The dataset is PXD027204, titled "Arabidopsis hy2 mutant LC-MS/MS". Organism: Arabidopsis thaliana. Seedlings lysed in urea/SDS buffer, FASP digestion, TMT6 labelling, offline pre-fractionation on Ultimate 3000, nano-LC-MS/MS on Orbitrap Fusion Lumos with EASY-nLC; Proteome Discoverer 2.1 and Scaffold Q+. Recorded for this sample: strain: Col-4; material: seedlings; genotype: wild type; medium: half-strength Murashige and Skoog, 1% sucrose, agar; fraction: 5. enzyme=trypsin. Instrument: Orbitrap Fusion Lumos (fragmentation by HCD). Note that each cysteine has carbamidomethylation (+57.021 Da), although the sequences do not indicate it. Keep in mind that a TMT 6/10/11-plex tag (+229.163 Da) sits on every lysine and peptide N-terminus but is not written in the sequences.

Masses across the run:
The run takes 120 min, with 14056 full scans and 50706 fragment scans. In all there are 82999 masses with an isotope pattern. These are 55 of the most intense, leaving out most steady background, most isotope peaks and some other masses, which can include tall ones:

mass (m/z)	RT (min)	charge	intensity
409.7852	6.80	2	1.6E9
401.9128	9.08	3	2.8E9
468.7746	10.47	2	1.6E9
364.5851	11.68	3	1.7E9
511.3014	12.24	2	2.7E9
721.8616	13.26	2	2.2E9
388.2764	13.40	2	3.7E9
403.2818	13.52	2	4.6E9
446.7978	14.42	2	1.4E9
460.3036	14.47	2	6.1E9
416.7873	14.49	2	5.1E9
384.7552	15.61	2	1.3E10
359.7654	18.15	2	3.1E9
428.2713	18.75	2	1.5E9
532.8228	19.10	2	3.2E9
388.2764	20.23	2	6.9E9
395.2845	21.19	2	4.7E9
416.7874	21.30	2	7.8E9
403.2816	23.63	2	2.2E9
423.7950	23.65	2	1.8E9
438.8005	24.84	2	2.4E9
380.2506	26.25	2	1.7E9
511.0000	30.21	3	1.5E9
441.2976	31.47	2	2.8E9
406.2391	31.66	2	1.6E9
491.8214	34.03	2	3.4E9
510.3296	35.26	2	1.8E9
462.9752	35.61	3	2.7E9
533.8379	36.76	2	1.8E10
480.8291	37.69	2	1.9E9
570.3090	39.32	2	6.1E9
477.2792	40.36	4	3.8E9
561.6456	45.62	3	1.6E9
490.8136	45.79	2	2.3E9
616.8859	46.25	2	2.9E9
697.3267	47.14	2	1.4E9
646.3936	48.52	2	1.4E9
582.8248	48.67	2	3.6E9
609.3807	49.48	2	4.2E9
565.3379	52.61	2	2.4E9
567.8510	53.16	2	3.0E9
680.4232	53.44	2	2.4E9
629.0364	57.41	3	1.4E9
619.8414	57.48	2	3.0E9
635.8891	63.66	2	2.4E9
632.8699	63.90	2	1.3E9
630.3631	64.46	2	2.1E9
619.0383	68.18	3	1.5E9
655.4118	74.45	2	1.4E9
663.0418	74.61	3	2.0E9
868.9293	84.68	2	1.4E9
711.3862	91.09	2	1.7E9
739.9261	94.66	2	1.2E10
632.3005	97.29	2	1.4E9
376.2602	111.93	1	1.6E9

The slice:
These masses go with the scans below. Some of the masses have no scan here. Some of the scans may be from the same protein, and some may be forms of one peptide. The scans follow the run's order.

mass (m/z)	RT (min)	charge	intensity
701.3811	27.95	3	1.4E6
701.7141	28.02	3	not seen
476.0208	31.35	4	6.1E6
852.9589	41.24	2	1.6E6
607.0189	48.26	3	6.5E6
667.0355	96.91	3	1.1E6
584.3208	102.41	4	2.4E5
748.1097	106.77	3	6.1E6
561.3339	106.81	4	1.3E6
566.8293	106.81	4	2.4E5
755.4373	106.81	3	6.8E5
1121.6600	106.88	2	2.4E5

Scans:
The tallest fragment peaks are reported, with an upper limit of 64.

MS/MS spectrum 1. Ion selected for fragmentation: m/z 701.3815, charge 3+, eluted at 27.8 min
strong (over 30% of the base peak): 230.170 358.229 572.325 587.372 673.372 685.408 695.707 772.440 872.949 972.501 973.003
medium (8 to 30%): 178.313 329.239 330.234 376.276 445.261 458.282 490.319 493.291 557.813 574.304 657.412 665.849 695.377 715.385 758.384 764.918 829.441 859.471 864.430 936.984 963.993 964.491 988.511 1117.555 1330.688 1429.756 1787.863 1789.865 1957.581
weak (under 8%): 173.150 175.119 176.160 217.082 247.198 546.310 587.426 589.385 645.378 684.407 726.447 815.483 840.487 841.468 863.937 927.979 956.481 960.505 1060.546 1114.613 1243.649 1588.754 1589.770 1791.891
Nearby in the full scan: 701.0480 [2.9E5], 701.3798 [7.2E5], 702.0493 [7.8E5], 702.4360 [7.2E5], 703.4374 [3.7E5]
Fragment annotation:
y1 +K: 376.276
y2 +N: 490.319
y3 +P: 587.372
y6²⁺ +QNR: 493.291
y7 +E: 1114.613
y7²⁺: 557.813
y8 +E: 1243.649
y9 +S: 1330.688
y9²⁺: 665.849
y10 +V: 1429.756
y10²⁺: 715.385
y11²⁺ +V: 764.918
y12²⁺ +E: 829.441
y13²⁺ +S: 872.949
b1 +Q: 358.229
b2 +S: 445.261
b3 +E: 574.304
b4 +V: 673.372
b5 +V: 772.440
b6 +S: 859.471
b7 +E: 988.511
b8 +E: 1117.555
b11²⁺ +QNR: 758.384
b13²⁺ +PN: 863.937
y4-NH3: 726.447
y5-NH3: 840.487
b6-H2O: 841.468
a1: 330.234
a3: 546.310
a4: 645.378
p-H2O³⁺: 695.377
p-NH3³⁺: 695.707
internal SE: 217.082
whole tag: 230.170
Sequence: QSEVVSEEQNRPNK (99%)
Source protein: At5g59460 (At5g59460, Q9LTI4)

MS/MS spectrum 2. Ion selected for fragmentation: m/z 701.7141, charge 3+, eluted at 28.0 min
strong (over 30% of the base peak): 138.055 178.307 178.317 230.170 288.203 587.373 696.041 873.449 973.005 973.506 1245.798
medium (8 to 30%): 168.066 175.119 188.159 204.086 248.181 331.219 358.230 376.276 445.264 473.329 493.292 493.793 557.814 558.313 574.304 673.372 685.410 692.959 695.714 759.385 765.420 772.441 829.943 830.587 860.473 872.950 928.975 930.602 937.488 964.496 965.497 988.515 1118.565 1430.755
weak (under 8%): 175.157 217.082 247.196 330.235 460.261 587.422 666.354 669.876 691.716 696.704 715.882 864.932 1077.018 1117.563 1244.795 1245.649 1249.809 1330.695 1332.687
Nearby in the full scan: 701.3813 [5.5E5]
Fragment annotation:
y1 +K: 376.276
y3 +PN: 587.373
y6²⁺ +QNR: 493.292
y7²⁺ +E: 557.814
y9 +SE: 1330.695
y13²⁺: 872.950
b1 +Q: 358.230
b2 +S: 445.264
b3 +E: 574.304
b4 +V: 673.372
b5 +V: 772.441
b7 +SE: 988.515
b8 +E: 1117.563
a1: 330.235
whole tag: 230.170
y6²⁺+i: 493.793
y7²⁺+i: 558.313
y13²⁺+i: 873.449
b8+i: 1118.565
Sequence: QSEVVSEEQNRPNK as its M+1 isotope (99%)
Source protein: At5g59460 (At5g59460, Q9LTI4)

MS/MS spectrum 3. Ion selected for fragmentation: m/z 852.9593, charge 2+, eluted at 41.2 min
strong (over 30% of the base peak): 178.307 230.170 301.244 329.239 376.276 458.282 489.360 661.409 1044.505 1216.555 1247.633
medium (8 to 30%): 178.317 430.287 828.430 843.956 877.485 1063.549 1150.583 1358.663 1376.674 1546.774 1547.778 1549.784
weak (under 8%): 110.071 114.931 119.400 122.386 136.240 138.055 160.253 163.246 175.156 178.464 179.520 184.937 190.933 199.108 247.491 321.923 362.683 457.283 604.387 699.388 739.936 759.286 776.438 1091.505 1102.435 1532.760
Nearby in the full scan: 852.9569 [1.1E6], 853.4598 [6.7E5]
Fragment annotation:
y1 +K: 376.276
y2 +L: 489.360
y3 +D: 604.387
y4 +G: 661.409
y5 +D: 776.438
y6 +T: 877.485
y8 +GE: 1063.549
y9 +S: 1150.583
y10 +P: 1247.633
y11 +E: 1376.674
b1 +V: 329.239
b2 +E: 458.282
b5 +PSG: 699.388
b6 +E: 828.430
b8 +TD: 1044.505
b10 +GD: 1216.555
y11-H2O: 1358.663
a1: 301.244
a2: 430.287
p-H2O²⁺: 843.956
whole tag: 230.170
Sequence: VEPSGETDGDLK (99%)
Source protein: At5g59460 (At5g59460, Q9LTI4)

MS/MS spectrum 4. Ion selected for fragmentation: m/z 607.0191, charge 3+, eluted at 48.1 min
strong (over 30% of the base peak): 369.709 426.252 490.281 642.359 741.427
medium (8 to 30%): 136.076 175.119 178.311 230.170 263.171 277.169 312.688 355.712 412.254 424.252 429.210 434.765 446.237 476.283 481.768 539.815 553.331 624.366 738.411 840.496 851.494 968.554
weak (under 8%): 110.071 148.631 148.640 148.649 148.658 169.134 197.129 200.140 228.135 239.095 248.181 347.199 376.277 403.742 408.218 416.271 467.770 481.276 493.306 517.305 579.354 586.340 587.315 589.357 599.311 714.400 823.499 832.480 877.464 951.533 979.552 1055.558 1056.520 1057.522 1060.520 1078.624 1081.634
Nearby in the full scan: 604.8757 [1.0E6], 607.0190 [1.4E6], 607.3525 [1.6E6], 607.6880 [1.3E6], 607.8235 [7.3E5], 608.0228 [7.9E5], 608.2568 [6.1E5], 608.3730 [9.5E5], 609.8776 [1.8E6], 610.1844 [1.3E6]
Fragment annotation:
y1 +R: 175.119
y4 +PSS: 446.237
y6 +PV: 642.359
y7 +V: 741.427
y8 +V: 840.496
y9 +Q: 968.554
y10 +L: 1081.634
b2 +VS: 416.271
b3 +H: 553.331
b3²⁺: 277.169
b4 +A: 624.366
b4²⁺: 312.688
b5 +N: 738.411
b5²⁺: 369.709
b6 +L: 851.494
b6²⁺: 426.252
b7 +Q: 979.552
b7²⁺: 490.281
b8 +V: 1078.624
b8²⁺: 539.815
y4-NH3: 429.210
y9-NH3: 951.533
b7-H2O²⁺: 481.276
b7-NH3²⁺: 481.768
a6: 823.499
internal VP-CO: 169.134
internal VP: 197.129
internal NL-CO: 200.140
internal NL: 228.135
imm(H): 110.071
whole tag: 230.170
Sequence: VSHANLQVVPVPSSR (99%)
Source protein: Zinc finger CCCH domain-containing protein 64 (At5g56900, Q84WU9)

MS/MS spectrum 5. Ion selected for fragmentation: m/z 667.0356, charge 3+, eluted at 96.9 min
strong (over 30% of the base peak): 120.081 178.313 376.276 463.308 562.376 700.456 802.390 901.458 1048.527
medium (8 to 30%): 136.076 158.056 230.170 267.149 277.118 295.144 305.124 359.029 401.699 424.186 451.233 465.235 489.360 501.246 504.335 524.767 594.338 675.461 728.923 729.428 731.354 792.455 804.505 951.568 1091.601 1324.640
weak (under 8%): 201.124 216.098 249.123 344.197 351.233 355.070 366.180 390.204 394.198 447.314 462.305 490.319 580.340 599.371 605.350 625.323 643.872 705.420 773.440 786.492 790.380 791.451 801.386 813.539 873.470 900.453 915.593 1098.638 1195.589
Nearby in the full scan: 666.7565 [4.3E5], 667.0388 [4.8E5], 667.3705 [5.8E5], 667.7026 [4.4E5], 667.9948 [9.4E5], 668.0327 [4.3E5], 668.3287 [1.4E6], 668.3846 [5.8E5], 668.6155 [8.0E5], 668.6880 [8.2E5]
Fragment annotation:
y1 +K: 376.276
y2 +S: 463.308
y3 +V: 562.376
y4 +L: 675.461
y5 +E: 804.505
y6 +F: 951.568
y7 +F: 1098.638
b5: 731.354
b6 +A: 802.390
b7 +V: 901.458
b8 +F: 1048.527
b9 +F: 1195.589
b10 +E: 1324.640
y5-H2O: 786.492
internal FE-CO: 249.123
internal FF-CO: 267.149
internal FE: 277.118
internal FF: 295.144
internal FEL: 390.204
internal FFE: 424.186
imm(F): 120.081
whole tag: 230.170
Sequence: SQGNDAVFFELVSK (99%)
Source protein: Zinc finger CCCH domain-containing protein 64 (At5g56900, Q84WU9)

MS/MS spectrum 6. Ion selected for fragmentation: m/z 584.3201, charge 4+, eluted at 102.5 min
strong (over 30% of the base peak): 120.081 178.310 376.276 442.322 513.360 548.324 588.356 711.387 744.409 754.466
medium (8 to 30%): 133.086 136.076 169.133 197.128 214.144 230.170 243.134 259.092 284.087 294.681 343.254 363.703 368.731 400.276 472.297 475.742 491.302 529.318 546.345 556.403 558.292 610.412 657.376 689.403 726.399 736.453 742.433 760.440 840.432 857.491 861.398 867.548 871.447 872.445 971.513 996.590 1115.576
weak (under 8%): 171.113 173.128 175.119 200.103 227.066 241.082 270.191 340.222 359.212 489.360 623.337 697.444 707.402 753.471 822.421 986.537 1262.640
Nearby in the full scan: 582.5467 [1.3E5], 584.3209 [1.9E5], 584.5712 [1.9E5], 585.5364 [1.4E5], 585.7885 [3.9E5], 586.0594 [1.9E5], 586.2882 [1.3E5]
Fragment annotation:
y1 +K: 376.276
y2 +D: 491.302
y3 +P: 588.356
y3²⁺: 294.681
y4 +T: 689.403
y5 +A: 760.440
b1 +E: 359.212
b2 +I: 472.297
b3 +G: 529.318
b4 +Q: 657.376
b5 +S: 744.409
b6 +L: 857.491
b7 +E: 986.537
b8 +E: 1115.576
b9 +F: 1262.640
y5-H2O: 742.433
b5-H2O: 726.399
imm(F): 120.081
whole tag: 230.170
Sequence: EIGQSLEEFLAQATPDK (99%)
Source protein: Sedoheptulose-1,7-bisphosphatase, chloroplastic (At3g55800, P46283)

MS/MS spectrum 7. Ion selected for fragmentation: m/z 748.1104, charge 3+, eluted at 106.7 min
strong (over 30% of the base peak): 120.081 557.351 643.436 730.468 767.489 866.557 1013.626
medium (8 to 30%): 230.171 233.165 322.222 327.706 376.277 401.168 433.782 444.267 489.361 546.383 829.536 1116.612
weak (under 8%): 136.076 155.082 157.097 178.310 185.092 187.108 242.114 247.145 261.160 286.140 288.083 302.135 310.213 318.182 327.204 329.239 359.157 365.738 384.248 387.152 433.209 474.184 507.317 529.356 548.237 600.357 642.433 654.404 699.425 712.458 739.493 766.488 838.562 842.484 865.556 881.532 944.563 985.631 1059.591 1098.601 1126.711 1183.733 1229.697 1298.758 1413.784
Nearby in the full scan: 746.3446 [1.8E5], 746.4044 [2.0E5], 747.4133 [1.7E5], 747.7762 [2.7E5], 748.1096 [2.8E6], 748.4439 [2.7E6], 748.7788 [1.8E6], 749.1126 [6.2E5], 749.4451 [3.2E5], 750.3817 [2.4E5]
Fragment annotation:
y1 +K: 376.277
y2 +L: 489.361
y3 +G: 546.383
y4 +P: 643.436
y4²⁺: 322.222
y5 +S: 730.468
y5²⁺: 365.738
y6 +V: 829.536
y7 +D: 944.563
y8 +D: 1059.591
y9 +G: 1116.612
y10 +I: 1229.697
y15³⁺: 600.357
b1 +V: 329.239
b2 +D: 444.267
b3 +I: 557.351
b4 +P: 654.404
b5 +L: 767.489
b6 +V: 866.557
b7 +F: 1013.626
b8 +I: 1126.711
b9 +G: 1183.733
b10 +D: 1298.758
b11 +D: 1413.784
y5-H2O: 712.458
y9-H2O: 1098.601
a3: 529.356
a5: 739.493
a6: 838.562
a7: 985.631
internal PG: 155.082
internal SP-CO: 157.097
internal SP: 185.092
internal VS: 187.108
internal FI-CO: 233.165
internal SPG: 242.114
internal VF: 247.145
internal FI: 261.160
internal IGD: 286.140
internal GDD: 288.083
internal DVS: 302.135
internal PLV: 310.213
internal FIG: 318.182
internal GDDV: 387.152
internal IGDD: 401.168
internal FIGD: 433.209
imm(F): 120.081
whole tag: 230.171
Sequence: VDIPLVFIGDDVSPGLK (99%)
Source protein: hypothetical protein (AT9943_LOCUS16460, A0A7G2F0D8)

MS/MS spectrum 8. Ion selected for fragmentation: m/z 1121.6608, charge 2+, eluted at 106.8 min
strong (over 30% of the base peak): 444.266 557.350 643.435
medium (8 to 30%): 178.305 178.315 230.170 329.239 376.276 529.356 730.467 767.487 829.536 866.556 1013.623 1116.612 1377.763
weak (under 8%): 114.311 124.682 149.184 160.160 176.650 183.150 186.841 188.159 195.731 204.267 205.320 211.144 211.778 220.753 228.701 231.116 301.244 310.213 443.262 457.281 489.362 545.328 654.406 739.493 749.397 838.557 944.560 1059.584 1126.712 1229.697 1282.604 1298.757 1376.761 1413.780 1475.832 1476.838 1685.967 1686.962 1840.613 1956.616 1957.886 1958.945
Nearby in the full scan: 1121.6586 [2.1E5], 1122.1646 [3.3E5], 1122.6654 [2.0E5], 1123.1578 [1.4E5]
Same neutral mass as scan 7, in a different charge state and at about the same time. Shared peaks include that scan's y2, y4, y5, y6, y7, y8, y9 and y10.
Fragment annotation:
y1 +K: 376.276
y2 +L: 489.362
y4 +PG: 643.435
y5 +S: 730.467
y6 +V: 829.536
y7 +D: 944.560
y8 +D: 1059.584
y9 +G: 1116.612
y10 +I: 1229.697
y11 +F: 1376.761
y12 +V: 1475.832
y14 +PL: 1685.967
b1 +V: 329.239
b2 +D: 444.266
b3 +I: 557.350
b4 +P: 654.406
b5 +L: 767.487
b6 +V: 866.556
b7 +F: 1013.623
b8 +I: 1126.712
b10 +GD: 1298.757
b11 +D: 1413.780
a1: 301.244
a3: 529.356
a5: 739.493
a6: 838.557
internal IP-CO: 183.150
internal IP: 211.144
internal PLV: 310.213
internal PLVF: 457.281
whole tag: 230.170
y11+i: 1377.763
y12+i: 1476.838
y14+i: 1686.962
Sequence: VDIPLVFIGDDVSPGLK (99%)
Source protein: hypothetical protein (AT9943_LOCUS16460, A0A7G2F0D8)

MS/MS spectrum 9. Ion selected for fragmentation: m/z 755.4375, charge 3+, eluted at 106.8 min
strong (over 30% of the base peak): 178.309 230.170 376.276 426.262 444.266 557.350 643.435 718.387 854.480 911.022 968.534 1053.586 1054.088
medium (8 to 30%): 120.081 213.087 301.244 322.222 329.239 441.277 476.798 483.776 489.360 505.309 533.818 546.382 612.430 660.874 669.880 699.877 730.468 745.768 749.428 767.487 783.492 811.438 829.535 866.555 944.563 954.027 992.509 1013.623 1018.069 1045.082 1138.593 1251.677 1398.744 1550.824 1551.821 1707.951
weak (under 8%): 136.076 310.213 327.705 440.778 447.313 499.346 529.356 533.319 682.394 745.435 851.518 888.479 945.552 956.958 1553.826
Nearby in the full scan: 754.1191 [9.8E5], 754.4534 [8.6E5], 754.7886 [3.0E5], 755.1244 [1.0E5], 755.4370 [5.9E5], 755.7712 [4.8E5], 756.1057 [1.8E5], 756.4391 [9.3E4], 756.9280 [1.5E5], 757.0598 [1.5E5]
Relative to scan 7, the neutral mass is about 21.98 Da heavier. Recurring here: that scan's b7, y1, y2, y3, y4, y4²⁺, y5 and y6. Shifted by that mass: that scan's y9 to 1138.593, y10 to 1251.677.
Fragment annotation:
y1 +K: 376.276
y2 +L: 489.360
y3 +G: 546.382
y4 +P: 643.435
y4²⁺: 322.222
y5 +S: 730.468
y6 +V: 829.535
y7²⁺ +D(+21.98): 483.776
y9 +GD: 1138.593
y10 +I: 1251.677
y11 +F: 1398.744
y11²⁺: 699.877
y14 +PLV: 1707.951
y14²⁺: 854.480
y15²⁺ +I: 911.022
y16²⁺ +D: 968.534
b1 +V: 329.239
b2 +D: 444.266
b3 +I: 557.350
b5 +PL: 767.487
b6 +V: 866.555
b7 +F: 1013.623
a1: 301.244
a3: 529.356
p-H2O³⁺: 749.428
internal PLV: 310.213
imm(F): 120.081
whole tag: 230.170
Sequence: VDIPLVFIGDDVSPGLK and a sodium ion in place of a proton (+21.982 Da), position not fixed by the fragments (90%)
Source protein: hypothetical protein (AT9943_LOCUS16460, A0A7G2F0D8)

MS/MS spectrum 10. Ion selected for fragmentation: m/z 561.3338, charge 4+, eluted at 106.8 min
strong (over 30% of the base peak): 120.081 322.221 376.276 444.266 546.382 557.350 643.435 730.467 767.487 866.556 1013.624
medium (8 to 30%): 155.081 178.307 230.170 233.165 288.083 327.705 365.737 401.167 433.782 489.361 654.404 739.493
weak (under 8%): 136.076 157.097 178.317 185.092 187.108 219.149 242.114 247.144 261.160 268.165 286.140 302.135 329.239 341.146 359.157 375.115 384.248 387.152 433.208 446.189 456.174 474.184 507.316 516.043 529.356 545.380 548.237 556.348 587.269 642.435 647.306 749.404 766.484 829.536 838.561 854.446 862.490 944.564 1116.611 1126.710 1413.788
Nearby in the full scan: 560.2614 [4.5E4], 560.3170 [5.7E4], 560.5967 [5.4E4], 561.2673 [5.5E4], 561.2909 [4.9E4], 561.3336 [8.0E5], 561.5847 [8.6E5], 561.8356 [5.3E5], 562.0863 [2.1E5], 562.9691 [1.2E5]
The same neutral mass as scan 8, in a different charge state and at about the same time. Shared peaks include that scan's b11, y1, y2, y4, y5, y6, y7 and y9.
Fragment annotation:
y1 +K: 376.276
y2 +L: 489.361
y3 +G: 546.382
y4 +P: 643.435
y4²⁺: 322.221
y5 +S: 730.467
y5²⁺: 365.737
y6 +V: 829.536
y7 +D: 944.564
y9 +GD: 1116.611
b1 +V: 329.239
b2 +D: 444.266
b3 +I: 557.350
b4 +P: 654.404
b5 +L: 767.487
b6 +V: 866.556
b7 +F: 1013.624
b8 +I: 1126.710
b11 +GDD: 1413.788
a3: 529.356
a5: 739.493
a6: 838.561
internal PG: 155.081
internal SP-CO: 157.097
internal SP: 185.092
internal VS: 187.108
internal VF-CO: 219.149
internal FI-CO: 233.165
internal SPG: 242.114
internal VF: 247.144
internal FI: 261.160
internal PGL: 268.165
internal IGD: 286.140
internal GDD: 288.083
internal DVS: 302.135
internal GDDV: 387.152
internal IGDD: 401.167
internal FIGD: 433.208
imm(F): 120.081
whole tag: 230.170
Sequence: VDIPLVFIGDDVSPGLK (99%)
Source protein: hypothetical protein (AT9943_LOCUS16460, A0A7G2F0D8)

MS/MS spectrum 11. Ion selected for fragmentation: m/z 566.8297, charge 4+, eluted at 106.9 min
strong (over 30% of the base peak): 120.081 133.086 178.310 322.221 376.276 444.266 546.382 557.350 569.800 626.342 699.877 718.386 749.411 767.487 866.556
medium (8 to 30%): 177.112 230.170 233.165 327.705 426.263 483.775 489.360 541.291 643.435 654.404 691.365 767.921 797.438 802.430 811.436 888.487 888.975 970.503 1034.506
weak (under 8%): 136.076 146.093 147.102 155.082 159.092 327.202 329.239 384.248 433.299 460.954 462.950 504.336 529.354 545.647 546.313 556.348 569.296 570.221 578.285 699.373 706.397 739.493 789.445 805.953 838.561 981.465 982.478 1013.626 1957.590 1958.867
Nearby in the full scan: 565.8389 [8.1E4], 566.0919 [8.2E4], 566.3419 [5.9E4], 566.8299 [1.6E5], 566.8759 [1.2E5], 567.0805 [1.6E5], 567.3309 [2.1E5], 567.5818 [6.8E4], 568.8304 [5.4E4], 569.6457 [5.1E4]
Same neutral mass as scan 9, in a different charge state and at about the same time. Recurring here: scan 9's b7, y1, y2, y3, y4, y4²⁺, y7²⁺ and y11²⁺.
Fragment annotation:
y1 +K: 376.276
y2 +L: 489.360
y3 +G: 546.382
y4 +P: 643.435
y4²⁺: 322.221
y7²⁺ +D(+21.98)VS: 483.775
y8²⁺ +D: 541.291
y9²⁺ +G: 569.800
y10²⁺ +I: 626.342
y11²⁺ +F: 699.877
y12²⁺ +V: 749.411
y13²⁺ +L: 805.953
b1 +V: 329.239
b2 +D: 444.266
b3 +I: 557.350
b4 +P: 654.404
b5 +L: 767.487
b6 +V: 866.556
b7 +F: 1013.626
y11-NH3²⁺: 691.365
y13-NH3²⁺: 797.438
a3: 529.354
a5: 739.493
a6: 838.561
internal PG: 155.082
imm(F): 120.081
whole tag: 230.170
Sequence: VDIPLVFIGDDVSPGLK and a sodium ion in place of a proton (+21.982 Da), position not fixed by the fragments (90%)
Source protein: hypothetical protein (AT9943_LOCUS16460, A0A7G2F0D8)

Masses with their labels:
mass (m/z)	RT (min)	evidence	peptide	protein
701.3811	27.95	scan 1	QSEVVSEEQNRPNK	At5g59460 (Q9LTI4)
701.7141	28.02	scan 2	QSEVVSEEQNRPNK as its M+1 isotope	At5g59460 (Q9LTI4)
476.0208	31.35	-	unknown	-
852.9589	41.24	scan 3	VEPSGETDGDLK	At5g59460 (Q9LTI4)
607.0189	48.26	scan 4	VSHANLQVVPVPSSR	At5g56900
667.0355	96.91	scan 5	SQGNDAVFFELVSK	At5g56900
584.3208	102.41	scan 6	EIGQSLEEFLAQATPDK	At3g55800
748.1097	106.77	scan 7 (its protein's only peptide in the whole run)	VDIPLVFIGDDVSPGLK	hypothetical protein (A0A7G2F0D8) (rests on one peptide)
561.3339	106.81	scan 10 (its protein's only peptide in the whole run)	VDIPLVFIGDDVSPGLK	hypothetical protein (A0A7G2F0D8) (rests on one peptide)
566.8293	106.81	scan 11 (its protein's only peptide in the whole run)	VDIPLVFIGDDVSPGLK, carrying a sodium ion in place of a proton (+21.982 Da) at an undetermined site	hypothetical protein (A0A7G2F0D8) (rests on one peptide)
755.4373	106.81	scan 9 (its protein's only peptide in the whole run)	VDIPLVFIGDDVSPGLK with a sodium ion in place of a proton (+21.982 Da) (unlocalised)	hypothetical protein (A0A7G2F0D8) (rests on one peptide)
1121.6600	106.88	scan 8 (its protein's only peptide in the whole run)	VDIPLVFIGDDVSPGLK	hypothetical protein (A0A7G2F0D8) (rests on one peptide)

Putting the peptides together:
- Scans 1, 2 and 3: 2 peptides of At5g59460 (At5g59460, Q9LTI4). These scans cover residues 106-117 and 120-133 of its 172 residues.
- Scans 4 and 5: 2 peptides of Zinc finger CCCH domain-containing protein 64 (At5g56900, Q84WU9). These scans cover residues 453-466 and 468-482 of its 596 residues.